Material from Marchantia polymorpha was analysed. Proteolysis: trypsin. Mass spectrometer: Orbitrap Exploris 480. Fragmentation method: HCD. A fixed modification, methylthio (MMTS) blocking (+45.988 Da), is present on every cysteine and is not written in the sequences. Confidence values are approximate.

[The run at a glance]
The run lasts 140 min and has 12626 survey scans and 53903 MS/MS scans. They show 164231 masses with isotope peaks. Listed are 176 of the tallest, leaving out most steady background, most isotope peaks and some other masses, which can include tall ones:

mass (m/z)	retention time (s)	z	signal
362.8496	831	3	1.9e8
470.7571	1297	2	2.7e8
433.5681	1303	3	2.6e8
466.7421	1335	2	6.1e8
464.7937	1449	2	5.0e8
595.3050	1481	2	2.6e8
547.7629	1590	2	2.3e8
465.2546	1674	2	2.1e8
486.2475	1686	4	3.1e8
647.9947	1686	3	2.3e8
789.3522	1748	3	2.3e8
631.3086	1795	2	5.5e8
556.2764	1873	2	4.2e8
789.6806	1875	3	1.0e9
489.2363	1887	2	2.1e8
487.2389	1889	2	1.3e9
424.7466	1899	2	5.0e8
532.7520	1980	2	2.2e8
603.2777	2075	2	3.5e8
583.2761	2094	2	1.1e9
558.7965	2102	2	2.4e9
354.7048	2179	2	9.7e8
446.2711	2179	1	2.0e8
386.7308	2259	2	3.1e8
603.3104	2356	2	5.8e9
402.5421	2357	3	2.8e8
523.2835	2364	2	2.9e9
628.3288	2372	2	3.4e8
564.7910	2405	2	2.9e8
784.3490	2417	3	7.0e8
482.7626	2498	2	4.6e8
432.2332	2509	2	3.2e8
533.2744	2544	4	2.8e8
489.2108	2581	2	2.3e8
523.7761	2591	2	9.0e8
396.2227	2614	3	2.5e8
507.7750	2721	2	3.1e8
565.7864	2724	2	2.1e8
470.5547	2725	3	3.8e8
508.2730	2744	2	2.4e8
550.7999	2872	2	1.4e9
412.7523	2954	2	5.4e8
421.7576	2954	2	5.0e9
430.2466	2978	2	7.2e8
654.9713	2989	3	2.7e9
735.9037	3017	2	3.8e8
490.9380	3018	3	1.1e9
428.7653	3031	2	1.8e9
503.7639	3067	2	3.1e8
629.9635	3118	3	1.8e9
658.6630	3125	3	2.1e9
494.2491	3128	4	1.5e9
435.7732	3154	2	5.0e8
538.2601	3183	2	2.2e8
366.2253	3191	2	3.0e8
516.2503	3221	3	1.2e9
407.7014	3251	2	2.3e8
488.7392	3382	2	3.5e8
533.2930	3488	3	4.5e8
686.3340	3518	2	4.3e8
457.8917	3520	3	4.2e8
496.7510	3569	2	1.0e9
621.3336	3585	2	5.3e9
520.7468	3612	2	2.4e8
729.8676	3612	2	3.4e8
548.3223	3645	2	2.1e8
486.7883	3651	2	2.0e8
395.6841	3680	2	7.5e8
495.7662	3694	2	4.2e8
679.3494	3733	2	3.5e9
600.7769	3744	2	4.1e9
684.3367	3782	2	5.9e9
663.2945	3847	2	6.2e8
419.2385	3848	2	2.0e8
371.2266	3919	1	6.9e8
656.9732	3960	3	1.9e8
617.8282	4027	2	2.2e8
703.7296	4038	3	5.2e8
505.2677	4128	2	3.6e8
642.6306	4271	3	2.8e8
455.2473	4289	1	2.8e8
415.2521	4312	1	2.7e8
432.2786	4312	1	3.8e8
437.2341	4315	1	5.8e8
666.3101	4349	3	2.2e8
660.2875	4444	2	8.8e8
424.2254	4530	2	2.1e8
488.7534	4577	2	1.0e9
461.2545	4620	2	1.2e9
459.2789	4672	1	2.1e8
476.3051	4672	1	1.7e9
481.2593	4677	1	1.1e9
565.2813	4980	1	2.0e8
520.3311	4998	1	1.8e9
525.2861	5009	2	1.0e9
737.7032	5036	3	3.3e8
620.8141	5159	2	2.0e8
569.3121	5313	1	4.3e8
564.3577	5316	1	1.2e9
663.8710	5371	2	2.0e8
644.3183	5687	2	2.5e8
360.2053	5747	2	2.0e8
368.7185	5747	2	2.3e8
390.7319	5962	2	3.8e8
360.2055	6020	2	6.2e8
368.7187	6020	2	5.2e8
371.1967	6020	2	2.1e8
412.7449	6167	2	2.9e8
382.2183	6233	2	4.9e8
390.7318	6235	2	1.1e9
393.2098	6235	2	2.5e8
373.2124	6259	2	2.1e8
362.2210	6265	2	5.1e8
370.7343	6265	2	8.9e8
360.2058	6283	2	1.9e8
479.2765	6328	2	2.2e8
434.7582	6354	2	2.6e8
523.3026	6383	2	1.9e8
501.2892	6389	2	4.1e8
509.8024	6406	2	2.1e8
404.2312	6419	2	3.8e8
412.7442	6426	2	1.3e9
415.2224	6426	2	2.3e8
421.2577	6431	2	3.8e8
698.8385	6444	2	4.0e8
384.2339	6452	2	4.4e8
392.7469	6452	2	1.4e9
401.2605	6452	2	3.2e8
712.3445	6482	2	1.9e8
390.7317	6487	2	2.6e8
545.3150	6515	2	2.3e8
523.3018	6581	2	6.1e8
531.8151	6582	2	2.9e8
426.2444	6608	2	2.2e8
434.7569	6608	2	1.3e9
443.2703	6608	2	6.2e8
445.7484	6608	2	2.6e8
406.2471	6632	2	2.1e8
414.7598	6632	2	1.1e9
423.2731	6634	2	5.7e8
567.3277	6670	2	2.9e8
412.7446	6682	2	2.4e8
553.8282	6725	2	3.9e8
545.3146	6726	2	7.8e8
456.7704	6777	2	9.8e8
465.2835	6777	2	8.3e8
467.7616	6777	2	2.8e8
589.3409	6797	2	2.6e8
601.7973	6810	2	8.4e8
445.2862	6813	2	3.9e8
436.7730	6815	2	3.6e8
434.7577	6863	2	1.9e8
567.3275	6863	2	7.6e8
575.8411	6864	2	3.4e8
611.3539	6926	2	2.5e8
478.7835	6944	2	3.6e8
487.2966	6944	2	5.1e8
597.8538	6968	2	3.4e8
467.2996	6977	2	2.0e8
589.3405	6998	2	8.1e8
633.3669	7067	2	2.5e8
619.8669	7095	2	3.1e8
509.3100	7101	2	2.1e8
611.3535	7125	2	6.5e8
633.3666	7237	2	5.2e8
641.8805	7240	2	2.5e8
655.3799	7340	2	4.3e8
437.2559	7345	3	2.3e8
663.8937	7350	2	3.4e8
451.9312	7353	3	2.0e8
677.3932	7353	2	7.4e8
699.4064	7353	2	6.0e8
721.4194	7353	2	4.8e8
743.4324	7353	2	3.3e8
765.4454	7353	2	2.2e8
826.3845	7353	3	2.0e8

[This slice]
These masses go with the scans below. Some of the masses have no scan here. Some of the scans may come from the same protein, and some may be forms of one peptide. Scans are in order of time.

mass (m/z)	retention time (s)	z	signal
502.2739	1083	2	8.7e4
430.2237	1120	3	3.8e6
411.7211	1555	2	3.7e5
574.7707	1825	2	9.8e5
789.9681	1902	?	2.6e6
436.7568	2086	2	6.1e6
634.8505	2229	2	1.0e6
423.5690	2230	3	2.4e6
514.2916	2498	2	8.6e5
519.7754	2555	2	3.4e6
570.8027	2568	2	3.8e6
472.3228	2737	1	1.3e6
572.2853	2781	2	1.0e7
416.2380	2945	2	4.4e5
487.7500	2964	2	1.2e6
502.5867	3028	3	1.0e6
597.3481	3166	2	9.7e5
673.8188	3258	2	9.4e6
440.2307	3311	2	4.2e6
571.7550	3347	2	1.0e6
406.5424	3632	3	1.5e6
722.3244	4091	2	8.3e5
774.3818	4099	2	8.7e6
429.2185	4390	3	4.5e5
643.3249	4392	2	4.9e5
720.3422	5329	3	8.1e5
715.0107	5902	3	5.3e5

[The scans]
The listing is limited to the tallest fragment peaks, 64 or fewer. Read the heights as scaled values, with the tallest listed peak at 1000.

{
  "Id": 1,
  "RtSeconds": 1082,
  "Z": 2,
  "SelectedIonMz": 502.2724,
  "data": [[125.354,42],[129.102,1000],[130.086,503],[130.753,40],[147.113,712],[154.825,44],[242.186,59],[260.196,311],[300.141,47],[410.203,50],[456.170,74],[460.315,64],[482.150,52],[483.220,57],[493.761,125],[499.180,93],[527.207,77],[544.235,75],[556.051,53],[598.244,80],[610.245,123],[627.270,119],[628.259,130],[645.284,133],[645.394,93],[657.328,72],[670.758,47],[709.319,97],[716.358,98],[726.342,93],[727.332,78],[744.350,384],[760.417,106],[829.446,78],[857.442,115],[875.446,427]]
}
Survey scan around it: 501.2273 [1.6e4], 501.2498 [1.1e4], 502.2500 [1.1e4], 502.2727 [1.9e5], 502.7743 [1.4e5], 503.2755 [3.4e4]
What each peak is: 129.102 -> y1-H2O, 130.086 -> y1-NH3, 147.113 -> y1, 242.186 -> y2-H2O, 260.196 -> y2, 456.170 -> b4-NH3, 460.315 -> y4, 493.761 -> precursor-NH3++, 527.207 -> b5-NH3, 544.235 -> b5, 627.270 -> b6-H2O, 628.259 -> b6-NH3, 645.284 -> b6, 645.394 -> y6, 716.358 -> a7, 726.342 -> b7-H2O, 727.332 -> b7-NH3, 744.350 -> b7, 760.417 -> y7, 829.446 -> a8, 857.442 -> b8, 875.446 -> y8
Likeliest peptide: KDDNATVLK
Probability correct: 0.99
Protein: adenylate kinase (AXG93_154s1900, A0A176VLT9)

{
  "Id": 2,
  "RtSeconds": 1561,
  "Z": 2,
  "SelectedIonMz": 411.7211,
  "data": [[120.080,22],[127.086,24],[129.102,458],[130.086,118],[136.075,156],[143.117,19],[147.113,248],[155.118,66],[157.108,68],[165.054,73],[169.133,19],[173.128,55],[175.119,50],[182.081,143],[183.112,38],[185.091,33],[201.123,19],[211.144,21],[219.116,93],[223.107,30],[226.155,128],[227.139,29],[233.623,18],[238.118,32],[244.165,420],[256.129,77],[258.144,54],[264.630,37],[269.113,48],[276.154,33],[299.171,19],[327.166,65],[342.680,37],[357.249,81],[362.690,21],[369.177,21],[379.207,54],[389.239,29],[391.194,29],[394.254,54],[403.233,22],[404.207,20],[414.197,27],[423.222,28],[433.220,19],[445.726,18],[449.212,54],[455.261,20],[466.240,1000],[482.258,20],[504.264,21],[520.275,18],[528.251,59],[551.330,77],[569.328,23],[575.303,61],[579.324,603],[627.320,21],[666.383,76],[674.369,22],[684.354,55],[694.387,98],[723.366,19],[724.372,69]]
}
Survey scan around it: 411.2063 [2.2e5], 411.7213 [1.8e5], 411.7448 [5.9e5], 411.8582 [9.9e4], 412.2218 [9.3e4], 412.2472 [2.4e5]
What each peak is: 120.080 -> Imm-F, 129.102 -> y1-H2O, 130.086 -> y1-NH3, 147.113 -> y1, 211.144 -> b2-NH3, 258.144 -> y2-H2O, 276.154 -> y2, 423.222 -> y3
Likeliest peptide: KVGDFEK
Probability correct: 0.30
Protein: Myb-like domain-containing protein (Mp_1g03040, A0AAF6AKY3), if the peptide is right
Likely interfering peptide: RPPDLPK (2+, m/z 411.74): 244.165 -> y2, 357.249 -> y3, 466.240 -> b4, 569.328 -> y5, 579.324 -> b5, 666.383 -> y6

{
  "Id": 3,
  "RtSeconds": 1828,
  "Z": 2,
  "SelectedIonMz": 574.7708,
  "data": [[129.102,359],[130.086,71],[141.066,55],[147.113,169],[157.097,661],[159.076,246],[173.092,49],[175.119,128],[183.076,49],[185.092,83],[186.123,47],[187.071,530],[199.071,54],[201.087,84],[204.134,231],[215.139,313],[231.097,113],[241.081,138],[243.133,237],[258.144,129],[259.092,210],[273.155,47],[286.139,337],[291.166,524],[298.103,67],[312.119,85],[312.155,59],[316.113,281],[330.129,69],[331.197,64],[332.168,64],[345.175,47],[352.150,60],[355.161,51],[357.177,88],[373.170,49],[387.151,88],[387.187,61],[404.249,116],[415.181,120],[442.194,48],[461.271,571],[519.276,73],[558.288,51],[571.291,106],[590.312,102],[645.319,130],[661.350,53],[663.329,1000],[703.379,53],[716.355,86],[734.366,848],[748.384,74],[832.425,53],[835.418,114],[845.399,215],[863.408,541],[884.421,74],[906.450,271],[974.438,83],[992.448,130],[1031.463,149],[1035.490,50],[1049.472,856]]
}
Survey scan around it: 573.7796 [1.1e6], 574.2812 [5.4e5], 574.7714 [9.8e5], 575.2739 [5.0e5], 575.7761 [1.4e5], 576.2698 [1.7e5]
What each peak is: 129.102 -> a2, 130.086 -> y1-NH3, 141.066 -> internal AS-H2O, 147.113 -> y1, 157.097 -> b2, 159.076 -> internal AS, 173.092 -> internal EA-CO, 183.076 -> internal EA-H2O, 186.123 -> y2-H2O, 187.071 -> internal GE, 201.087 -> internal EA, 204.134 -> y2, 231.097 -> internal EE-CO, 241.081 -> internal EE-H2O, 258.144 -> a3, 259.092 -> internal EE, 273.155 -> y3-H2O, 286.139 -> b3, 291.166 -> y3, 298.103 -> internal GEE-H2O, 312.119 -> internal EEA-H2O, 316.113 -> internal GEE, 330.129 -> internal EEA, 332.168 -> y7++, 373.170 -> internal SN(deam)GL, 387.151 -> internal GEEA, 387.187 -> a4, 404.249 -> y4, 415.181 -> b4, 461.271 -> y5, 558.288 -> y6-H2O, 645.319 -> y7-H2O, 663.329 -> y7, 716.355 -> y8-H2O, 734.366 -> y8, 845.399 -> y9-H2O, 863.408 -> y9, 974.438 -> y10-H2O, 992.448 -> y10, 1031.463 -> y11-H2O, 1049.472 -> y11
Likeliest peptide: VGEEASN(deam)GLSGK
Probability correct: 0.90
Protein: PX domain-containing protein (AXG93_115s1410, A0A176W754)

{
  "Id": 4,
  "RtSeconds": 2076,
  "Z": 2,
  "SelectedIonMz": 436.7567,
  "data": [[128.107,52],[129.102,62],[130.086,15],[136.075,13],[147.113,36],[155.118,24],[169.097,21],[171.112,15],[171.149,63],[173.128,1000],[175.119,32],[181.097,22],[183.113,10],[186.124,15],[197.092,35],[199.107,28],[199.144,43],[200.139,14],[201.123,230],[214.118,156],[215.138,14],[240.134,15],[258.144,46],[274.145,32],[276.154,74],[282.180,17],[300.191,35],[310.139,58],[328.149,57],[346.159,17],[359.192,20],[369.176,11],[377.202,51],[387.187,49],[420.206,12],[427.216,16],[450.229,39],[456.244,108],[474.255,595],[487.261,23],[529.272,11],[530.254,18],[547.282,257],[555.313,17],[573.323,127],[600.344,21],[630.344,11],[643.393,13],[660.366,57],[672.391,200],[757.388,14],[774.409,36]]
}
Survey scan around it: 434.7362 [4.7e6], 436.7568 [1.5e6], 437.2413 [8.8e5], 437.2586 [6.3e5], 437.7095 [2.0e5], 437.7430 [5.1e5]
What each peak is: 129.102 -> y1-H2O, 130.086 -> y1-NH3, 147.113 -> y1, 171.112 -> internal PT-CO, 171.149 -> internal VV-CO, 173.128 -> a2, 181.097 -> internal PT-H2O, 183.113 -> b2-H2O, 199.107 -> internal PT, 199.144 -> internal VV, 201.123 -> b2, 258.144 -> y2-H2O, 276.154 -> y2, 282.180 -> b3-H2O, 300.191 -> b3, 310.139 -> internal PTE-H2O, 328.149 -> internal PTE, 359.192 -> y3-H2O, 377.202 -> y3, 427.216 -> internal VPTE, 456.244 -> y4-H2O, 474.255 -> y4, 555.313 -> y5-H2O, 573.323 -> y5, 672.391 -> y6
Likeliest peptide: TVVVPTEK
Probability correct: 0.99
Protein: ATP citrate synthase (AXG93_4908s1150, A0A176WA76)

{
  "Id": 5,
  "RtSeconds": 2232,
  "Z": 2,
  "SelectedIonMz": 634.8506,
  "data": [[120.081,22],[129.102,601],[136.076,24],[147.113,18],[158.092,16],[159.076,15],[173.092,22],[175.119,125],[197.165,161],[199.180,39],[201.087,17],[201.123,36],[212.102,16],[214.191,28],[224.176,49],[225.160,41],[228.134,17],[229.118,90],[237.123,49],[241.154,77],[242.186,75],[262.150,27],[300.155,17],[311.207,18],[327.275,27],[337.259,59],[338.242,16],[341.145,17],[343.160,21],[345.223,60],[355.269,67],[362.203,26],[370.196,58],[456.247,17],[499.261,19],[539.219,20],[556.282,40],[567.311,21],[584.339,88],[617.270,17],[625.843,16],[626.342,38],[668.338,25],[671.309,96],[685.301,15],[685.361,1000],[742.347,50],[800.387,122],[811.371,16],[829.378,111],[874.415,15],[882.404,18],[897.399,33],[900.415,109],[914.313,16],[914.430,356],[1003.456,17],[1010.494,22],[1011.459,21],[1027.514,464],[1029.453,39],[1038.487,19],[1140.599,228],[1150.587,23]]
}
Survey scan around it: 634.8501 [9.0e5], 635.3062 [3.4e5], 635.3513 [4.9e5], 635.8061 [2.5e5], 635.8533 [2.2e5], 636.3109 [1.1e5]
What each peak is: 158.092 -> y1-NH3, 173.092 -> internal EA-CO, 175.119 -> y1, 201.087 -> internal EA, 212.102 -> internal PN, 214.191 -> a2, 224.176 -> b2-H2O, 225.160 -> b2-NH3, 228.134 -> internal IN, 242.186 -> b2, 300.155 -> internal EAV, 327.275 -> a3, 337.259 -> b3-H2O, 338.242 -> b3-NH3, 341.145 -> internal PNE, 343.160 -> internal IND, 345.223 -> y3, 355.269 -> b3, 456.247 -> internal LIND, 567.311 -> b5-NH3, 584.339 -> b5, 625.843 -> precursor-H2O++, 626.342 -> precursor-NH3++, 668.338 -> y6-NH3, 685.361 -> y6, 800.387 -> y7, 897.399 -> y8-NH3, 914.430 -> y8, 1010.494 -> y9-NH3, 1027.514 -> y9, 1140.599 -> y10
Likeliest peptide: KLINDPNEAVR
Probability correct: 0.99
Protein: 3,4-dihydroxy-2-butanone kinase (AXG93_3415s1380, A0A176WEB1)

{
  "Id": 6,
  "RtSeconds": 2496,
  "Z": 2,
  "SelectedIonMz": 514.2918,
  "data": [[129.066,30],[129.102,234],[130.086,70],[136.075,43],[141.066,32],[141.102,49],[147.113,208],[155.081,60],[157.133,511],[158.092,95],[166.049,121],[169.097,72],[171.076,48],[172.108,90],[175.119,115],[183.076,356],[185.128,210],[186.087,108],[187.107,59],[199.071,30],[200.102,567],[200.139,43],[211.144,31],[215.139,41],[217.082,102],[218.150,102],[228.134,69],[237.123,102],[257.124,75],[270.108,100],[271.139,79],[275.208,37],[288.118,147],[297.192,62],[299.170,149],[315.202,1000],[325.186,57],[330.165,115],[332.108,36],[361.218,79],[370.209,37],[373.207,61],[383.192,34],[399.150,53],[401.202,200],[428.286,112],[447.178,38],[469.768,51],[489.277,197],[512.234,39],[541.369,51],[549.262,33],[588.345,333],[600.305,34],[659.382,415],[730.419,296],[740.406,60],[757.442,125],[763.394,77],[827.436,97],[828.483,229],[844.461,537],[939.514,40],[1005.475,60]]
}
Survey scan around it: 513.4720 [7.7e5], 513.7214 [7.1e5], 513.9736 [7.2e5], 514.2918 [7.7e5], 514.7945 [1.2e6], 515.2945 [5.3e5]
What each peak is: 129.102 -> y1-H2O, 130.086 -> y1-NH3, 147.113 -> y1, 172.108 -> a2, 183.076 -> b2-NH3, 200.102 -> b2, 200.139 -> y2-H2O, 218.150 -> y2, 270.108 -> internal ASE-H2O, 271.139 -> b3, 288.118 -> internal ASE, 297.192 -> y3-H2O, 315.202 -> y3, 330.165 -> internal SEI, 401.202 -> internal ASEI, 428.286 -> y4, 469.768 -> y9-H2O++, 541.369 -> y5, 757.442 -> y7, 828.483 -> y8, 939.514 -> y9-NH3
Likeliest peptide: AQASEIIPAK
Probability correct: 0.99
Protein: Translation factor GUF1 homolog, chloroplastic (Mp_7g18810, A0AAF6C177)
Likely interfering peptide: ALNAAVQSVR (2+, m/z 514.80): 175.119 -> y1, 185.128 -> b2, 299.170 -> b3, 361.218 -> y3, 370.209 -> b4, 489.277 -> y4, 588.345 -> y5, 659.382 -> y6, 730.419 -> y7, 844.461 -> y8

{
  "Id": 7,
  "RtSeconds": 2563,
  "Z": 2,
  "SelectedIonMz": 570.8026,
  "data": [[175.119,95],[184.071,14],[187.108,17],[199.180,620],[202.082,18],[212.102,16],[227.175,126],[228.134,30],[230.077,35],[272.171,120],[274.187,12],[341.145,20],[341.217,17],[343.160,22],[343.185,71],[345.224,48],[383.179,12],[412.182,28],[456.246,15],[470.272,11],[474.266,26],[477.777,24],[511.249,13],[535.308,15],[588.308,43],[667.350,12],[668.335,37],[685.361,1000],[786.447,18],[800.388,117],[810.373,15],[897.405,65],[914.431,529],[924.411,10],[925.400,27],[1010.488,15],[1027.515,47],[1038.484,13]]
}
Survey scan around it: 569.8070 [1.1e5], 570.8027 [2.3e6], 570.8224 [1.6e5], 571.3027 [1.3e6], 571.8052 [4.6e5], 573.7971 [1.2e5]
Compared with scan 5, this peptide measures about 128.10 Da lighter. Shared peaks include that scan's y1, y3, y6, y7, y8 and y9. Shifted by that mass: scan 5's b3 to 227.175 (b2 here), b5 to 456.246 (b4 here).
What each peak is: 175.119 -> y1, 199.180 -> a2, 202.082 -> internal ND-CO, 212.102 -> internal PN, 227.175 -> b2, 228.134 -> internal IN, 230.077 -> internal ND, 274.187 -> y2, 341.145 -> internal PNE, 341.217 -> b3, 343.160 -> internal IND, 343.185 -> y6++, 345.224 -> y3, 412.182 -> internal PNEA, 456.246 -> b4, 474.266 -> y4, 511.249 -> internal PNEAV, 588.308 -> y5, 668.335 -> y6-NH3, 685.361 -> y6, 800.388 -> y7, 897.405 -> y8-NH3, 914.431 -> y8, 1010.488 -> y9-NH3, 1027.515 -> y9
Likeliest peptide: LINDPNEAVR
Probability correct: 0.99
Protein: 3,4-dihydroxy-2-butanone kinase (AXG93_3415s1380, A0A176WEB1)

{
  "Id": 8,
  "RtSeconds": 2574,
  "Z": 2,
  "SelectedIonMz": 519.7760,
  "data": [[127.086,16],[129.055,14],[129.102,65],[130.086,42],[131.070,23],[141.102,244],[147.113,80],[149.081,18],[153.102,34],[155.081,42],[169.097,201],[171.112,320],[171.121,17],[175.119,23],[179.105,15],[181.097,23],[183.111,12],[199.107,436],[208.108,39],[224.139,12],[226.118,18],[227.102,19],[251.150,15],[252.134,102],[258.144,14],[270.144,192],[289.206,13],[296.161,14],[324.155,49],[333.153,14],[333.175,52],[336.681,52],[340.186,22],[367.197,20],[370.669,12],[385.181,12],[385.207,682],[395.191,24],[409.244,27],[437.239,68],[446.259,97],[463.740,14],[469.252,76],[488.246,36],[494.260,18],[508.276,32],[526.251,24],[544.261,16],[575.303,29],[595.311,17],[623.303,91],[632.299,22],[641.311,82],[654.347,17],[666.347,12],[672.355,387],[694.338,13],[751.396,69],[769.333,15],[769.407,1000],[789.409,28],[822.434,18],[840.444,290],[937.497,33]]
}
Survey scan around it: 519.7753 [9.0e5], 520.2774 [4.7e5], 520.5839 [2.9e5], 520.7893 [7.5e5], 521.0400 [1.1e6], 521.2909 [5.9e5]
What each peak is: 129.102 -> y1-H2O, 130.086 -> y1-NH3, 141.102 -> internal PA-CO, 147.113 -> y1, 169.097 -> internal PA, 171.112 -> a2, 181.097 -> b2-H2O, 199.107 -> b2, 227.102 -> internal PE, 252.134 -> b3-H2O, 258.144 -> y2-H2O, 270.144 -> b3, 324.155 -> internal PPE, 333.175 -> y3, 336.681 -> y6++, 340.186 -> internal PEI, 367.197 -> b4, 385.207 -> y7++, 395.191 -> internal APPE, 437.239 -> internal PPEI, 446.259 -> y4, 469.252 -> y9++, 494.260 -> internal PPEIG, 526.251 -> internal PEIGE, 575.303 -> y5, 623.303 -> internal PPEIGE, 654.347 -> y6-H2O, 672.355 -> y6, 751.396 -> y7-H2O, 769.407 -> y7, 822.434 -> y8-H2O, 840.444 -> y8, 937.497 -> y9
Likeliest peptide: TPAPPEIGEK
Probability correct: 0.99
Protein: Nucleoporin Nup133/Nup155-like N-terminal domain-containing protein (Mp_1g23960, A0AAF6ATN5)

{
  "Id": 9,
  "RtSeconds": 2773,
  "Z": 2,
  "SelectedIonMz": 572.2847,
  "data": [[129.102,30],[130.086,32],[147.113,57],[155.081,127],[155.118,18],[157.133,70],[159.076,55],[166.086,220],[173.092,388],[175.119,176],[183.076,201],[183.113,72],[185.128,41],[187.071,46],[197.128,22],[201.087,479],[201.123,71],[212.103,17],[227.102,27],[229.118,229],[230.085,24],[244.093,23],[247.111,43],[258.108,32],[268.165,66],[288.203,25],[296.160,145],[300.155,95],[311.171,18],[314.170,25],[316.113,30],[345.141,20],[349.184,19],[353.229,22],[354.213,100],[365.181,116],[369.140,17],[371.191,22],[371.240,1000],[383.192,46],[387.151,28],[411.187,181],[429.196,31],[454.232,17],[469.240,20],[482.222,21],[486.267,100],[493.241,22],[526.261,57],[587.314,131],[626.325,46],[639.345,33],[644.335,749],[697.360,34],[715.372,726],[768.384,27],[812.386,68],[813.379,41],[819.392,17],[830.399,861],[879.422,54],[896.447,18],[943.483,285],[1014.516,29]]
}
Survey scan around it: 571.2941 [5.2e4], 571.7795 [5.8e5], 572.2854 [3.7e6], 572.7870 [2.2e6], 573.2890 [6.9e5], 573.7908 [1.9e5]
What each peak is: 157.133 -> internal AL-CO, 159.076 -> internal GT, 173.092 -> a2, 175.119 -> y1, 183.076 -> b2-H2O, 185.128 -> internal AL, 187.071 -> internal DA, 197.128 -> internal PV, 201.087 -> b2, 201.123 -> internal LD-CO, 229.118 -> internal LD, 244.093 -> internal DAG, 296.160 -> b3-H2O, 300.155 -> internal ALD, 314.170 -> b3, 345.141 -> internal DAGT, 349.184 -> y7-H2O++, 353.229 -> y3-H2O, 354.213 -> y3-NH3, 371.191 -> internal ALDA, 371.240 -> y3, 411.187 -> b4-H2O, 429.196 -> b4, 469.240 -> y4-NH3, 482.222 -> b5-H2O, 486.267 -> y4, 587.314 -> y5, 626.325 -> y6-H2O, 644.335 -> y6, 697.360 -> y7-H2O, 715.372 -> y7, 812.386 -> y8-H2O, 813.379 -> y8-NH3, 830.399 -> y8, 943.483 -> y9, 1014.516 -> y10
Likeliest peptide: EALDAGTDPVR
Probability correct: 0.99
Protein: 3,4-dihydroxy-2-butanone kinase (AXG93_3415s1380, A0A176WEB1)

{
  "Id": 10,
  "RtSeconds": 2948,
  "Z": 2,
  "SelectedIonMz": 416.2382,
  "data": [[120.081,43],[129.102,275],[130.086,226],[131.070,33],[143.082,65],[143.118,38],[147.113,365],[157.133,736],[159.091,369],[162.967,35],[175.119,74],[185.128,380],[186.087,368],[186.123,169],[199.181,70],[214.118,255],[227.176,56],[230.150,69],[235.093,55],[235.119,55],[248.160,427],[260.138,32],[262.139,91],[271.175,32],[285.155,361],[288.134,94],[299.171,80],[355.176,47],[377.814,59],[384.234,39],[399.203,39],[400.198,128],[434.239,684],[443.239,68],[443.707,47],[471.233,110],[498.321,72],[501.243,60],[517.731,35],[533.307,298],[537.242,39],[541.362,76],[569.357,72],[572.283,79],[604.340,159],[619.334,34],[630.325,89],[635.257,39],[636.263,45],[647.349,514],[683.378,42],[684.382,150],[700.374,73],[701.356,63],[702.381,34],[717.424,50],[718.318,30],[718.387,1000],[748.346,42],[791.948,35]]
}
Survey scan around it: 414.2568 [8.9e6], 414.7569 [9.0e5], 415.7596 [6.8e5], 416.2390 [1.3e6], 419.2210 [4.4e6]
What each peak is: 129.102 -> y1-H2O, 130.086 -> y1-NH3, 147.113 -> y1, 157.133 -> a2, 159.091 -> Imm-W, 185.128 -> b2, 186.087 -> internal AN, 186.123 -> internal NV-CO, 214.118 -> internal NV, 230.150 -> y2-H2O, 248.160 -> y2, 260.138 -> internal WT-CO, 271.175 -> a3, 285.155 -> internal ANV, 288.134 -> internal WT, 299.171 -> b3, 400.198 -> internal NVW, 434.239 -> y3, 471.233 -> internal ANVW, 501.243 -> internal NVWT, 533.307 -> y4, 630.325 -> y5-NH3, 647.349 -> y5, 700.374 -> y6-H2O, 701.356 -> y6-NH3, 718.387 -> y6
Likeliest peptide: IANVWTK
Probability correct: 0.99
Protein: PX domain-containing protein (AXG93_115s1410, A0A176W754)

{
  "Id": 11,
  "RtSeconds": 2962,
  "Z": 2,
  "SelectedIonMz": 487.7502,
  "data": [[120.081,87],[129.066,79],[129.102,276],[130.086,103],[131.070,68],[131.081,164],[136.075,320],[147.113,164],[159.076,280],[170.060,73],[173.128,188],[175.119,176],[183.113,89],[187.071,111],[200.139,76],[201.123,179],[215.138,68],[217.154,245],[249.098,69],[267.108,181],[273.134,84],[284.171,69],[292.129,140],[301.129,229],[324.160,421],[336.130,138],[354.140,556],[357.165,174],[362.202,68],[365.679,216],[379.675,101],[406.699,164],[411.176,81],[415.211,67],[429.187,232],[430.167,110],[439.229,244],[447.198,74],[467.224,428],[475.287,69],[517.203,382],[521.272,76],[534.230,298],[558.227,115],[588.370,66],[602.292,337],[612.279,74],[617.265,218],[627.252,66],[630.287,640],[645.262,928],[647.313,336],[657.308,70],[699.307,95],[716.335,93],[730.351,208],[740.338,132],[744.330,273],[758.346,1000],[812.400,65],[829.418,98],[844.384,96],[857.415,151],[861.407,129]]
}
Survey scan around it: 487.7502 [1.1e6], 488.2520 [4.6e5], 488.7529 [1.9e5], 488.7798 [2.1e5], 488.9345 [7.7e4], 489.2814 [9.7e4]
What each peak is: 136.075 -> Imm-Y, 173.128 -> a2, 183.113 -> b2-H2O, 201.123 -> b2, 217.154 -> y2, 336.130 -> internal SEH-H2O, 354.140 -> internal SEH, 379.675 -> b6++, 429.187 -> internal HYQ, 439.229 -> a4, 467.224 -> b4, 517.203 -> internal SEHY, 558.227 -> internal EHYQ, 602.292 -> a5, 612.279 -> b5-H2O, 630.287 -> b5, 730.351 -> a6, 740.338 -> b6-H2O, 758.346 -> b6, 829.418 -> a7, 844.384 -> y7-NH3, 857.415 -> b7, 861.407 -> y7
Likeliest peptide: ISEHYQVV
Probability correct: 0.99
Protein: 3,4-dihydroxy-2-butanone kinase (AXG93_3415s1380, A0A176WEB1)

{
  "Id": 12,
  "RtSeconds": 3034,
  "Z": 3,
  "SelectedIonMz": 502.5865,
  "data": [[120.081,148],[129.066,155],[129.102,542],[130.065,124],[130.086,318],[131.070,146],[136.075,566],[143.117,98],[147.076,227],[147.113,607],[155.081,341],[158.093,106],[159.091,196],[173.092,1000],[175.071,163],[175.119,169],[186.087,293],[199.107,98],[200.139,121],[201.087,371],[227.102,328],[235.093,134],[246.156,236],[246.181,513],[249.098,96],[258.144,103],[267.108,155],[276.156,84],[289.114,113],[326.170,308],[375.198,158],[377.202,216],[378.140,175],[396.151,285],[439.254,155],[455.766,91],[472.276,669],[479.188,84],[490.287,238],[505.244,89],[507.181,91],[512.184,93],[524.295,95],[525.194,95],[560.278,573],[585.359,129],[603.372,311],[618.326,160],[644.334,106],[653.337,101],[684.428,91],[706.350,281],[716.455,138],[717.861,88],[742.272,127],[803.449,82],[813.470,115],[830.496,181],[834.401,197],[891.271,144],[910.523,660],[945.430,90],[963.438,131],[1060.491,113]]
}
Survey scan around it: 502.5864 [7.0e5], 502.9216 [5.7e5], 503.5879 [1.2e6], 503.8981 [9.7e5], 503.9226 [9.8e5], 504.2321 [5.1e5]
What each peak is: 129.102 -> y1-H2O, 130.086 -> y1-NH3, 147.113 -> y1, 173.092 -> a2, 201.087 -> b2, 246.181 -> y2, 326.170 -> internal PEV, 378.140 -> internal EEH-H2O, 396.151 -> internal EEH, 439.254 -> internal PEVL, 455.766 -> y8++, 472.276 -> y4, 524.295 -> y9++, 525.194 -> internal EEEH, 585.359 -> y5, 644.334 -> y11-H2O++, 653.337 -> y11++, 684.428 -> y6, 717.861 -> y12++, 813.470 -> y7, 910.523 -> y8
Likeliest peptide: AEEEHPEVLPEVK
Probability correct: 0.99
Protein: Eukaryotic translation initiation factor 2 subunit beta (AXG93_1024s1010, A0A176VPK6)
Likely interfering peptide: SSNILLTEK (2+, m/z 502.78): 175.071 -> b2, 276.156 -> y2, 289.114 -> b3, 377.202 -> y3, 490.287 -> y4, 603.372 -> y5, 716.455 -> y6, 830.496 -> y7

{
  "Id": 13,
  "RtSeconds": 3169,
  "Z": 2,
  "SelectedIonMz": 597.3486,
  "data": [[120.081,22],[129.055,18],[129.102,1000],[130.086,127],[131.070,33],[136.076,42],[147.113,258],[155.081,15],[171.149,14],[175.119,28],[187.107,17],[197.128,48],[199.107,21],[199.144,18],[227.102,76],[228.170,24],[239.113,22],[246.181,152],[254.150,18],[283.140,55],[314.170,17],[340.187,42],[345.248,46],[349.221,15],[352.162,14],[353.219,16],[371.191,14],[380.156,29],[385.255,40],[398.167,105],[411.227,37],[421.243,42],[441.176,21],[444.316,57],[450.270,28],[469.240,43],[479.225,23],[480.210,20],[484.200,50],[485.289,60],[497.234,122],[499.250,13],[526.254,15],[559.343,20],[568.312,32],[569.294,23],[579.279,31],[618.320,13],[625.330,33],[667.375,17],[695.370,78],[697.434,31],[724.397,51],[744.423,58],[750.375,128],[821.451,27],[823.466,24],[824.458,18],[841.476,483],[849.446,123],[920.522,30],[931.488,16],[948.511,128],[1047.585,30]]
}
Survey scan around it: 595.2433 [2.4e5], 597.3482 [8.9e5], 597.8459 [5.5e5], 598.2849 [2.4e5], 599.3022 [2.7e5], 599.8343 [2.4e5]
What each peak is: 129.102 -> y1-H2O, 130.086 -> y1-NH3, 147.113 -> y1, 155.081 -> internal PG, 171.149 -> internal VV-CO, 197.128 -> a2, 199.144 -> internal VV, 228.170 -> y2-H2O, 246.181 -> y2, 254.150 -> b5++, 283.140 -> internal PGQ, 314.170 -> internal DVV, 345.248 -> y3, 353.219 -> b3, 398.167 -> internal PGQD, 421.243 -> y8++, 444.316 -> y4, 450.270 -> b4, 485.289 -> y9++, 497.234 -> internal PGQDV, 559.343 -> y5, 618.320 -> b6-NH3, 744.423 -> y7, 750.375 -> b7, 821.451 -> a8, 823.466 -> y8-H2O, 841.476 -> y8, 849.446 -> b8, 920.522 -> a9, 931.488 -> b9-NH3, 948.511 -> b9, 1047.585 -> b10
Likeliest peptide: (pyro)-QIKPGQDVVVK
Probability correct: 0.99
Protein: aconitate hydratase (AXG93_1409s1050, A0A176WHX0)

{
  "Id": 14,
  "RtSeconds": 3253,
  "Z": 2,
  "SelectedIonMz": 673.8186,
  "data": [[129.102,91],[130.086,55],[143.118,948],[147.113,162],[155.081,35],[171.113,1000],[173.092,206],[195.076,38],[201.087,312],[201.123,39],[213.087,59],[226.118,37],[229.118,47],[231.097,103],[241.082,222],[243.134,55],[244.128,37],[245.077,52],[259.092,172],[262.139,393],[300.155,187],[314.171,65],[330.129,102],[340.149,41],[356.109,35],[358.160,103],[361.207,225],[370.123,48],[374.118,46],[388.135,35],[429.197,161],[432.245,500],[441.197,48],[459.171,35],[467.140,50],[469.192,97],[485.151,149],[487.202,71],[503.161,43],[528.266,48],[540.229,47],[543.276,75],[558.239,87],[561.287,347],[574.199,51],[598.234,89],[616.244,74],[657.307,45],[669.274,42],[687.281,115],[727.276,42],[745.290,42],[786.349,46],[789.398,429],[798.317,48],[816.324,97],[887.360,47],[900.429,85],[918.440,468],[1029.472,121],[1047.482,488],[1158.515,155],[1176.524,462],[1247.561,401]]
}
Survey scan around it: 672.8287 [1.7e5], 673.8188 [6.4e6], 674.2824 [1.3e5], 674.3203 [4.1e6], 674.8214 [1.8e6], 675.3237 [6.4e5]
What each peak is: 129.102 -> y1-H2O, 130.086 -> y1-NH3, 143.118 -> a2, 147.113 -> y1, 171.113 -> b2, 173.092 -> internal AE-CO, 201.087 -> internal AE, 201.123 -> internal DL-CO, 229.118 -> internal DL, 231.097 -> internal EE-CO, 241.082 -> internal EE-H2O, 243.134 -> internal LE, 244.128 -> y2-H2O, 245.077 -> internal ED, 259.092 -> internal EE, 262.139 -> y2, 300.155 -> b3, 314.171 -> internal LEA, 330.129 -> internal AEE, 340.149 -> internal EDL-H2O, 356.109 -> internal EED-H2O, 358.160 -> internal EDL, 361.207 -> y3, 370.123 -> internal EEE-H2O, 374.118 -> internal EED, 388.135 -> internal EEE, 429.197 -> b4, 432.245 -> y4, 459.171 -> internal AEEE, 487.202 -> internal EEDL, 503.161 -> internal EEED, 540.229 -> b5-H2O, 543.276 -> y5-H2O, 558.239 -> b5, 561.287 -> y5, 786.349 -> b7, 789.398 -> y7, 900.429 -> y8-H2O, 918.440 -> y8, 1029.472 -> y9-H2O, 1047.482 -> y9, 1158.515 -> y10-H2O, 1176.524 -> y10, 1247.561 -> y11
Likeliest peptide: VAEEEDLEAVDK
Probability correct: 0.99
Protein: Eukaryotic translation initiation factor 2 subunit beta (AXG93_1024s1010, A0A176VPK6)

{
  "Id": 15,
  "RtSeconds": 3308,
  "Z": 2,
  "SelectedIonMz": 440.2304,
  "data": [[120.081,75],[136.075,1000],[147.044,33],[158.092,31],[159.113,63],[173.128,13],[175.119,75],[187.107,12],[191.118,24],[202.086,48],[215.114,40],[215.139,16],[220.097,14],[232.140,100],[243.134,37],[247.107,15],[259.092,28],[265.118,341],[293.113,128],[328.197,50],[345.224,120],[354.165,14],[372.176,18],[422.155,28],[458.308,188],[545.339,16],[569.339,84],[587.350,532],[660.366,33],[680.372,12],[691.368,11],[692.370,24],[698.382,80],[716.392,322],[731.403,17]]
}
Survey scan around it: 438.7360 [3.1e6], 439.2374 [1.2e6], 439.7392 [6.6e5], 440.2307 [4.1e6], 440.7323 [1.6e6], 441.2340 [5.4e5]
What each peak is: 136.075 -> Imm-Y, 158.092 -> y1-NH3, 175.119 -> y1, 215.114 -> y2-NH3, 215.139 -> internal EL-CO, 232.140 -> y2, 243.134 -> internal EL, 259.092 -> internal EE, 265.118 -> a2, 293.113 -> b2, 328.197 -> y3-NH3, 345.224 -> y3, 354.165 -> internal EEL-H2O, 372.176 -> internal EEL, 422.155 -> b3, 458.308 -> y4, 569.339 -> y5-H2O, 587.350 -> y5, 698.382 -> y6-H2O, 716.392 -> y6
Likeliest peptide: YEELLGR
Probability correct: 0.99
Protein: Eukaryotic translation initiation factor 2 subunit beta (AXG93_1024s1010, A0A176VPK6)

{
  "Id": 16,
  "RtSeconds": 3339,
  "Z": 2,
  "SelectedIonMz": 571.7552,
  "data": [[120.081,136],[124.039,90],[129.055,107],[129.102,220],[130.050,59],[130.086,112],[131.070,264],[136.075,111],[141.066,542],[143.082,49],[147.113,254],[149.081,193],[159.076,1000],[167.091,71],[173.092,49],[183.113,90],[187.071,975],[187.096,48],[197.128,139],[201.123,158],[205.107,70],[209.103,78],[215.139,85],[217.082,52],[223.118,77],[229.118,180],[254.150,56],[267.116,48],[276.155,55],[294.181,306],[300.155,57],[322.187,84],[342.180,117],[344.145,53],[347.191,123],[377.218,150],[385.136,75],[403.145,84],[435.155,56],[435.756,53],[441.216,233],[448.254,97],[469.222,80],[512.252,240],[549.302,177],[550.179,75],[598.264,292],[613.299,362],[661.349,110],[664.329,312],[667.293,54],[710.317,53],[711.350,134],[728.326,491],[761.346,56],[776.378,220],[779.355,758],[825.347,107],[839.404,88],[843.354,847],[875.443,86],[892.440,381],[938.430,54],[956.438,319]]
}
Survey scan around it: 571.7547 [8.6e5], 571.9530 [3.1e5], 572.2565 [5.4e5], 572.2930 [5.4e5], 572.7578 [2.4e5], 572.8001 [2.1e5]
What each peak is: 120.081 -> Imm-F, 129.102 -> y1-H2O, 130.086 -> y1-NH3, 147.113 -> y1, 159.076 -> a2, 173.092 -> internal TA, 187.071 -> b2, 201.123 -> internal LD-CO, 217.082 -> internal DT, 229.118 -> internal LD, 294.181 -> y2, 300.155 -> b3, 344.145 -> internal LDD, 377.218 -> y3-CH4SO, 403.145 -> internal DDTA, 435.155 -> internal DTAM(ox), 441.216 -> y3, 448.254 -> y4-CH4SO, 512.252 -> y4, 549.302 -> y5-CH4SO, 613.299 -> y5, 664.329 -> y6-CH4SO, 710.317 -> y6-H2O, 728.326 -> y6, 779.355 -> y7-CH4SO, 825.347 -> y7-H2O, 843.354 -> y7, 892.440 -> y8-CH4SO, 938.430 -> y8-H2O, 956.438 -> y8
Likeliest peptide: GELDDTAM(ox)FK
Probability correct: 0.99
Protein: ATP citrate synthase (AXG93_4908s1150, A0A176WA76)

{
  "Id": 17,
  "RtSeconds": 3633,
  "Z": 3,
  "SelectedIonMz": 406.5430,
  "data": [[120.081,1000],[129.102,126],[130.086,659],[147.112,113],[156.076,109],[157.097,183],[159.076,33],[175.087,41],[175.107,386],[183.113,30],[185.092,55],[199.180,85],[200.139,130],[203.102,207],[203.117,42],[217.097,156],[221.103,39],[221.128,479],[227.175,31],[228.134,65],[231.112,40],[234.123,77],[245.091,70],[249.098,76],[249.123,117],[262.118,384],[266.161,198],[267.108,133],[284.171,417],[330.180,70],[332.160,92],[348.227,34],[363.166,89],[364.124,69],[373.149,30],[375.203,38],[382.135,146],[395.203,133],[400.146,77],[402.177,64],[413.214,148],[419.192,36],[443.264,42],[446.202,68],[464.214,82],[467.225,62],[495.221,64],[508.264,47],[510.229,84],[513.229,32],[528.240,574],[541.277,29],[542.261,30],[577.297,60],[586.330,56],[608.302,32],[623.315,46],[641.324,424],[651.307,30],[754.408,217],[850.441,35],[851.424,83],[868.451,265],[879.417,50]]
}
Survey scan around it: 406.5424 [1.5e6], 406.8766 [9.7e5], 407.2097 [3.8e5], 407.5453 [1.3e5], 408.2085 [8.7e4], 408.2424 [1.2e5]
What each peak is: 120.081 -> Imm-F, 129.102 -> y1-H2O, 130.086 -> y1-NH3, 147.112 -> y1, 175.107 -> a2, 185.092 -> b2-H2O, 199.180 -> internal LL-CO, 200.139 -> internal NL-CO, 203.102 -> b2, 221.128 -> internal TF-CO, 227.175 -> internal LL, 228.134 -> internal NL, 231.112 -> internal TF-H2O, 234.123 -> internal FN-CO, 249.098 -> internal EH-H2O, 249.123 -> internal TF, 262.118 -> internal FN, 266.161 -> y2-H2O, 267.108 -> internal EH, 284.171 -> y2, 332.160 -> b3-H2O, 363.166 -> internal TFN, 364.124 -> internal DEH-H2O, 375.203 -> internal FNL, 382.135 -> internal DEH, 395.203 -> y3-H2O, 413.214 -> y3, 446.202 -> b4-H2O, 464.214 -> b4, 495.221 -> internal LDEH, 508.264 -> y8++, 510.229 -> y4-H2O, 528.240 -> y4, 577.297 -> b5, 623.315 -> y5-H2O, 641.324 -> y5, 754.408 -> y6, 850.441 -> y7-H2O, 851.424 -> y7-NH3, 868.451 -> y7
Likeliest peptide: TTFNLLDEHK
Probability correct: 0.99
Protein: Ion transport domain-containing protein (AXG93_509s1530, A0A176W9B8)

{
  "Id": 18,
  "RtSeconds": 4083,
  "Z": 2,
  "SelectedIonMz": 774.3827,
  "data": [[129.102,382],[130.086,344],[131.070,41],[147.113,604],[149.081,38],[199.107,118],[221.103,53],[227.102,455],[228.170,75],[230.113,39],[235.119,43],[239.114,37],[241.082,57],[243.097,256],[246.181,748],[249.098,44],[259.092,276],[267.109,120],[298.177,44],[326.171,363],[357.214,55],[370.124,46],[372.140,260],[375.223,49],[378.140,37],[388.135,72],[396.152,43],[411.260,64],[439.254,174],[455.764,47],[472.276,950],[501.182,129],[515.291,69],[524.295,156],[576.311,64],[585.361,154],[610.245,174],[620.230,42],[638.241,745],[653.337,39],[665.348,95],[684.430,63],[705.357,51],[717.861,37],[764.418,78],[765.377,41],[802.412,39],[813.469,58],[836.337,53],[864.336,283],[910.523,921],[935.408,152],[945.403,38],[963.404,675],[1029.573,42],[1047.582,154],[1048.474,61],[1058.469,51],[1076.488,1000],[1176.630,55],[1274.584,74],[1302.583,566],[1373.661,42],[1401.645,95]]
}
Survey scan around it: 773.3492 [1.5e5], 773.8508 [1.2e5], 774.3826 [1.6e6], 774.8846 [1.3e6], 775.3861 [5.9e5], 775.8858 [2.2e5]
Compared with scan 12, this peptide measures about 42.01 Da heavier. The peaks in common include that scan's y5, y6, y7, y8, y8++, y9++, y11++ and y12++. Shifted by that mass: scan 12's b2 to 243.097.
What each peak is: 129.102 -> y1-H2O, 130.086 -> y1-NH3, 147.113 -> y1, 199.107 -> internal PE-CO, 227.102 -> internal PE, 228.170 -> y2-H2O, 235.119 -> internal HP, 239.114 -> internal EH-CO, 241.082 -> internal EE-H2O, 243.097 -> b2, 246.181 -> y2, 249.098 -> internal EH-H2O, 259.092 -> internal EE, 267.109 -> internal EH, 326.171 -> internal PEV, 357.214 -> y3-H2O, 370.124 -> internal EEE-H2O, 372.140 -> b3, 375.223 -> y3, 378.140 -> internal EEH-H2O, 388.135 -> internal EEE, 396.152 -> internal EEH, 439.254 -> internal PEVL, 455.764 -> y8++, 472.276 -> y4, 501.182 -> b4, 515.291 -> y9-H2O++, 524.295 -> y9++, 585.361 -> y5, 610.245 -> a5, 620.230 -> b5-H2O, 638.241 -> b5, 653.337 -> y11++, 665.348 -> internal PEVLPE, 684.430 -> y6, 717.861 -> y12++, 765.377 -> precursor-H2O++, 813.469 -> y7, 836.337 -> a7, 864.336 -> b7, 910.523 -> y8, 935.408 -> a8, 963.404 -> b8, 1029.573 -> y9-H2O, 1047.582 -> y9, 1058.469 -> b9-H2O, 1076.488 -> b9, 1176.630 -> y10, 1274.584 -> a11, 1302.583 -> b11, 1373.661 -> a12, 1401.645 -> b12
Likeliest peptide: (ac)-AEEEHPEVLPEVK
Probability correct: 0.99
Protein: Eukaryotic translation initiation factor 2 subunit beta (AXG93_1024s1010, A0A176VPK6)

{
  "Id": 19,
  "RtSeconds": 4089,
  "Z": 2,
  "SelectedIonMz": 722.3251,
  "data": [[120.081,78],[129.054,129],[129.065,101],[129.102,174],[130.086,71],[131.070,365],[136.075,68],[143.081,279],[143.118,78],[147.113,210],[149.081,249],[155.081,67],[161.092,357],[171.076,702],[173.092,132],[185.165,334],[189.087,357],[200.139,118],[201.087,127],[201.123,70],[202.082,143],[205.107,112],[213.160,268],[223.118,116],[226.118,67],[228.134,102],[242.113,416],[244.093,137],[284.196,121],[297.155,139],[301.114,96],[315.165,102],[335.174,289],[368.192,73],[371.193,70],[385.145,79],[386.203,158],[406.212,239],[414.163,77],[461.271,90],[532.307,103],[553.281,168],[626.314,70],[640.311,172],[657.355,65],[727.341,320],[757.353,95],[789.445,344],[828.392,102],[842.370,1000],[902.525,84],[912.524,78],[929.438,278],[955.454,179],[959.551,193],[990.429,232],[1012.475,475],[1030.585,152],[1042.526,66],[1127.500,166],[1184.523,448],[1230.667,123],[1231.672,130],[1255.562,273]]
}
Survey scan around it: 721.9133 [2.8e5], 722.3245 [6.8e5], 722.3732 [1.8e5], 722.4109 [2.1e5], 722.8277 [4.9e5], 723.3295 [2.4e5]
What each peak is: 120.081 -> Imm-F, 129.065 -> internal AG, 129.102 -> y1-H2O, 130.086 -> y1-NH3, 147.113 -> y1, 155.081 -> internal TA-H2O, 161.092 -> a2, 171.076 -> b2-H2O, 173.092 -> internal TA, 189.087 -> b2, 242.113 -> b3-H2O, 244.093 -> internal AGD, 301.114 -> internal AGDG, 335.174 -> y3, 406.212 -> y4, 414.163 -> b5-H2O, 553.281 -> y5, 640.311 -> y6, 727.341 -> y7, 842.370 -> y8, 955.454 -> y9, 1012.475 -> y10, 1127.500 -> y11, 1184.523 -> y12, 1255.562 -> y13
Likeliest peptide: STAGDGIDSSFAGMK
Probability correct: 0.99
Protein: Eukaryotic translation initiation factor 2 subunit beta (AXG93_1024s1010, A0A176VPK6)

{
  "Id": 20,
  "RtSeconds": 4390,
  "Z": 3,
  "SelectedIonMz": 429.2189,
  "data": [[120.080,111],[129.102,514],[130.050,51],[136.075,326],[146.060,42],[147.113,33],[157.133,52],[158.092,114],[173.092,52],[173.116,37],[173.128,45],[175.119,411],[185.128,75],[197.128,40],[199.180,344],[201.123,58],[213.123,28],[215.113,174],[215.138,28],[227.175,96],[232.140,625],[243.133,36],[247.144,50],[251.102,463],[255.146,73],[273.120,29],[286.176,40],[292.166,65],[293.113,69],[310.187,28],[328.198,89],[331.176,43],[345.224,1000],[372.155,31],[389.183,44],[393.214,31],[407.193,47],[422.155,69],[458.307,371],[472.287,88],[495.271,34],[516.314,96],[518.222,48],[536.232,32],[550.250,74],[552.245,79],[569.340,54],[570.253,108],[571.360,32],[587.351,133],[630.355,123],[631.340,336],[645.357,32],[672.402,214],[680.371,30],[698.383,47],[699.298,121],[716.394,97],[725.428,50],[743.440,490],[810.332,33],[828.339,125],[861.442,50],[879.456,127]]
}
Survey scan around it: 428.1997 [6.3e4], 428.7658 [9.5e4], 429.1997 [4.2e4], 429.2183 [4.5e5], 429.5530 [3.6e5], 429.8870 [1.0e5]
Against scan 15, the neutral mass is about 406.19 Da heavier. Shared peaks include that scan's y1, y2, y3, y4, y5 and y6. Moved by the same mass: scan 15's b2 to 699.298 (b5 here), b3 to 828.339 (b6 here).
What each peak is: 136.075 -> Imm-Y, 158.092 -> y1-NH3, 173.116 -> y3++, 175.119 -> y1, 199.180 -> internal LL-CO, 215.113 -> y2-NH3, 215.138 -> internal EL-CO, 227.175 -> internal LL, 232.140 -> y2, 243.133 -> internal EL, 251.102 -> a2, 292.166 -> internal YK, 293.113 -> internal YE, 328.198 -> y3-NH3, 345.224 -> y3, 389.183 -> b3-H2O, 407.193 -> b3, 422.155 -> internal YEE, 458.307 -> y4, 495.271 -> y8-H2O++, 550.250 -> internal KYEE, 552.245 -> b4-H2O, 569.340 -> y5-H2O, 570.253 -> b4, 587.351 -> y5, 698.383 -> y6-H2O, 699.298 -> b5, 716.394 -> y6, 810.332 -> b6-H2O, 828.339 -> b6, 861.442 -> y7-H2O, 879.456 -> y7
Likeliest peptide: DYKYEELLGR
Probability correct: 0.99
Protein: Eukaryotic translation initiation factor 2 subunit beta (AXG93_1024s1010, A0A176VPK6)

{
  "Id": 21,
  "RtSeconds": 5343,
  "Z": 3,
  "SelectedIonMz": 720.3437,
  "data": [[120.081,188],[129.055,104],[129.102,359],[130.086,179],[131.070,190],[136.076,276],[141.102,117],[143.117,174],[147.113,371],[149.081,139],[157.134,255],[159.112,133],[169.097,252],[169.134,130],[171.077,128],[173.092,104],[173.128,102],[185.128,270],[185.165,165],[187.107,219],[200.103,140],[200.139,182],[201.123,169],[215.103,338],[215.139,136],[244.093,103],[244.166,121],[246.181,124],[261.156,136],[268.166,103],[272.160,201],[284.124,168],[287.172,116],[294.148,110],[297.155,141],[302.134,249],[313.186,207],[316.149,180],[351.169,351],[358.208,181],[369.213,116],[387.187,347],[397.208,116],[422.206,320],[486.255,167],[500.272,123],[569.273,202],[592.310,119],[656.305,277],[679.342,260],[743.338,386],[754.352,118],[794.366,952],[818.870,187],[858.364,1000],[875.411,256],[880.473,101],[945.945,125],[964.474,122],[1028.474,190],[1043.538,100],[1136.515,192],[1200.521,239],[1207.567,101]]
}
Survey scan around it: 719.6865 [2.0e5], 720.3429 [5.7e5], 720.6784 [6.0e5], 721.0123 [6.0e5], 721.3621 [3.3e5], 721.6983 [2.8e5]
What each peak is: 120.081 -> Imm-F, 129.102 -> y1-H2O, 130.086 -> y1-NH3, 147.113 -> y1, 187.107 -> a2, 215.103 -> b2, 244.093 -> internal AGD, 272.160 -> internal SLA, 284.124 -> b3-H2O, 287.172 -> y3-CH4SO, 294.148 -> y2, 302.134 -> b3, 316.149 -> internal DSL, 351.169 -> y3, 358.208 -> y4-CH4SO, 387.187 -> internal DSLA, 397.208 -> b4-H2O, 422.206 -> y4, 486.255 -> b5, 569.273 -> y5, 592.310 -> y6-CH4SO, 656.305 -> y6, 679.342 -> y7-CH4SO, 743.338 -> y7, 794.366 -> y8-CH4SO, 858.364 -> y8, 964.474 -> y10-CH4SO, 1028.474 -> y10, 1136.515 -> y12-CH4SO, 1200.521 -> y12
Likeliest peptide: VDSLALTSTAGDGIDSSFAGM(ox)K
Probability correct: 0.99
Protein: Eukaryotic translation initiation factor 2 subunit beta (AXG93_1024s1010, A0A176VPK6)

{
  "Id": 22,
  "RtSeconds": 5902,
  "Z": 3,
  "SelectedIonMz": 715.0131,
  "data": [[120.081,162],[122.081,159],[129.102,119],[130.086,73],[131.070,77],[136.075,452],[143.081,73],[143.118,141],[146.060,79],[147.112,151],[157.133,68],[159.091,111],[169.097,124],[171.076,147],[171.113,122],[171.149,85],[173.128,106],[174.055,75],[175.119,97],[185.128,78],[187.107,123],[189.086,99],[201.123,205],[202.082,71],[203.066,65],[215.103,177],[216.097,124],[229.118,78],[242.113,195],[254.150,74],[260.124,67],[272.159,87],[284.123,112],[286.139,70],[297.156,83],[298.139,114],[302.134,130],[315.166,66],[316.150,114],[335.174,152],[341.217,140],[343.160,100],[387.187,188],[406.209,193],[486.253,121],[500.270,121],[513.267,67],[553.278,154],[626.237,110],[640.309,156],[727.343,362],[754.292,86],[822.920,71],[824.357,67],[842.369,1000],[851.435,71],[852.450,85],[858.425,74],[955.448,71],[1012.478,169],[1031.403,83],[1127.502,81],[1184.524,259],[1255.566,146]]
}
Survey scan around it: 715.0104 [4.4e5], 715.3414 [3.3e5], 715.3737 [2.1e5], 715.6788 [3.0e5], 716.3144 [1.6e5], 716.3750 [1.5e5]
Relative to scan 21, the neutral mass is about 15.99 Da lighter. Recurring here: scan 21's b2, b3, b5 and y1. Shifted by that mass: scan 21's y3 to 335.174, y4 to 406.209, y5 to 553.278, y6 to 640.309, y7 to 727.343.
What each peak is: 120.081 -> Imm-F, 129.102 -> y1-H2O, 130.086 -> y1-NH3, 143.118 -> internal GI-CO, 147.112 -> y1, 157.133 -> internal LA-CO, 171.076 -> internal TS-H2O, 171.113 -> internal GI, 173.128 -> internal SL-CO, 185.128 -> internal LA, 187.107 -> a2, 189.086 -> internal TS, 201.123 -> internal SL, 203.066 -> internal DS, 215.103 -> b2, 229.118 -> internal ID, 242.113 -> internal STA-H2O, 254.150 -> internal SLA-H2O, 260.124 -> internal STA, 272.159 -> internal SLA, 284.123 -> b3-H2O, 286.139 -> internal DGI, 298.139 -> internal DSL-H2O, 302.134 -> b3, 316.150 -> internal DSL, 335.174 -> y3, 343.160 -> internal GDGI, 387.187 -> internal DSLA, 406.209 -> y4, 486.253 -> b5, 553.278 -> y5, 640.309 -> y6, 727.343 -> y7, 824.357 -> y8-H2O, 842.369 -> y8, 955.448 -> y9, 1012.478 -> y10, 1127.502 -> y11, 1184.524 -> y12, 1255.566 -> y13
Likeliest peptide: VDSLALTSTAGDGIDSSFAGMK
Probability correct: 0.99
Protein: Eukaryotic translation initiation factor 2 subunit beta (AXG93_1024s1010, A0A176VPK6)

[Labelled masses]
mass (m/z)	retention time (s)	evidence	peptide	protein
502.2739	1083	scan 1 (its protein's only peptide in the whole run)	KDDNATVLK	adenylate kinase (A0A176VLT9) (rests on one peptide)
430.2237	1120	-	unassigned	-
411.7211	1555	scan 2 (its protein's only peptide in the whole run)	KVGDFEK (only a guess)	Myb-like domain-containing protein (A0AAF6AKY3), if the peptide is right (rests on one peptide)
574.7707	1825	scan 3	VGEEASN(deam)GLSGK	PX domain-containing protein (A0A176W754)
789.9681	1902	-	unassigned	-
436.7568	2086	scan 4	TVVVPTEK	ATP citrate synthase (A0A176WA76)
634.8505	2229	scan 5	KLINDPNEAVR	3,4-dihydroxy-2-butanone kinase (A0A176WEB1)
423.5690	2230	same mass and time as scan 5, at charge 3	KLINDPNEAVR	3,4-dihydroxy-2-butanone kinase (A0A176WEB1)
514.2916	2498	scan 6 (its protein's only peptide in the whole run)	AQASEIIPAK	Translation factor GUF1 homolog, chloroplastic (A0AAF6C177) (rests on one peptide)
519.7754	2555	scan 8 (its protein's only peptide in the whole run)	TPAPPEIGEK	Nucleoporin Nup133/Nup155-like N-terminal domain-containing protein (A0AAF6ATN5) (rests on one peptide)
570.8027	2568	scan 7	LINDPNEAVR	3,4-dihydroxy-2-butanone kinase (A0A176WEB1)
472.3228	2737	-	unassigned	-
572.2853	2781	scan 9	EALDAGTDPVR	3,4-dihydroxy-2-butanone kinase (A0A176WEB1)
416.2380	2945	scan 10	IANVWTK	PX domain-containing protein (A0A176W754)
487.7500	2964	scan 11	ISEHYQVV	3,4-dihydroxy-2-butanone kinase (A0A176WEB1)
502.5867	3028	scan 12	AEEEHPEVLPEVK	Eukaryotic translation initiation factor 2 subunit beta (A0A176VPK6)
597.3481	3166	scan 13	(pyro)-QIKPGQDVVVK	aconitate hydratase (A0A176WHX0)
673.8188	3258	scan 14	VAEEEDLEAVDK	Eukaryotic translation initiation factor 2 subunit beta (A0A176VPK6)
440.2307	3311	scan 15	YEELLGR	Eukaryotic translation initiation factor 2 subunit beta (A0A176VPK6)
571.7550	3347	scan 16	GELDDTAM(ox)FK	ATP citrate synthase (A0A176WA76)
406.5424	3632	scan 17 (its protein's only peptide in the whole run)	TTFNLLDEHK	Ion transport domain-containing protein (A0A176W9B8) (rests on one peptide)
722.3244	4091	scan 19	STAGDGIDSSFAGMK	Eukaryotic translation initiation factor 2 subunit beta (A0A176VPK6)
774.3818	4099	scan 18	(ac)-AEEEHPEVLPEVK	Eukaryotic translation initiation factor 2 subunit beta (A0A176VPK6)
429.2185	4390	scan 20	DYKYEELLGR	Eukaryotic translation initiation factor 2 subunit beta (A0A176VPK6)
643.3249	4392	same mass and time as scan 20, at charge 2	DYKYEELLGR	Eukaryotic translation initiation factor 2 subunit beta (A0A176VPK6)
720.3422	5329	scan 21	VDSLALTSTAGDGIDSSFAGM(ox)K	Eukaryotic translation initiation factor 2 subunit beta (A0A176VPK6)
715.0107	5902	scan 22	VDSLALTSTAGDGIDSSFAGMK	Eukaryotic translation initiation factor 2 subunit beta (A0A176VPK6)

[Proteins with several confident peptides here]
- Scans 3 and 10: 2 peptides of PX domain-containing protein (AXG93_115s1410, A0A176W754). These scans cover residues 552-570 of its 583 residues.
- Scans 4 and 16: 2 peptides of ATP citrate synthase (AXG93_4908s1150, A0A176WA76). These scans cover residues 149-156 and 216-225 of its 423 residues.
- Scans 5, 7, 9 and 11: 4 peptides of 3,4-dihydroxy-2-butanone kinase (AXG93_3415s1380, A0A176WEB1). These scans cover residues 6-16, 519-529 and 585-592 of its 592 residues.
- Scans 12, 14, 15, 18, 19, 20, 21 and 22: 6 peptides of Eukaryotic translation initiation factor 2 subunit beta (AXG93_1024s1010, A0A176VPK6). These scans cover residues 2-14, 38-49, 54-75 and 130-139 of its 285 residues.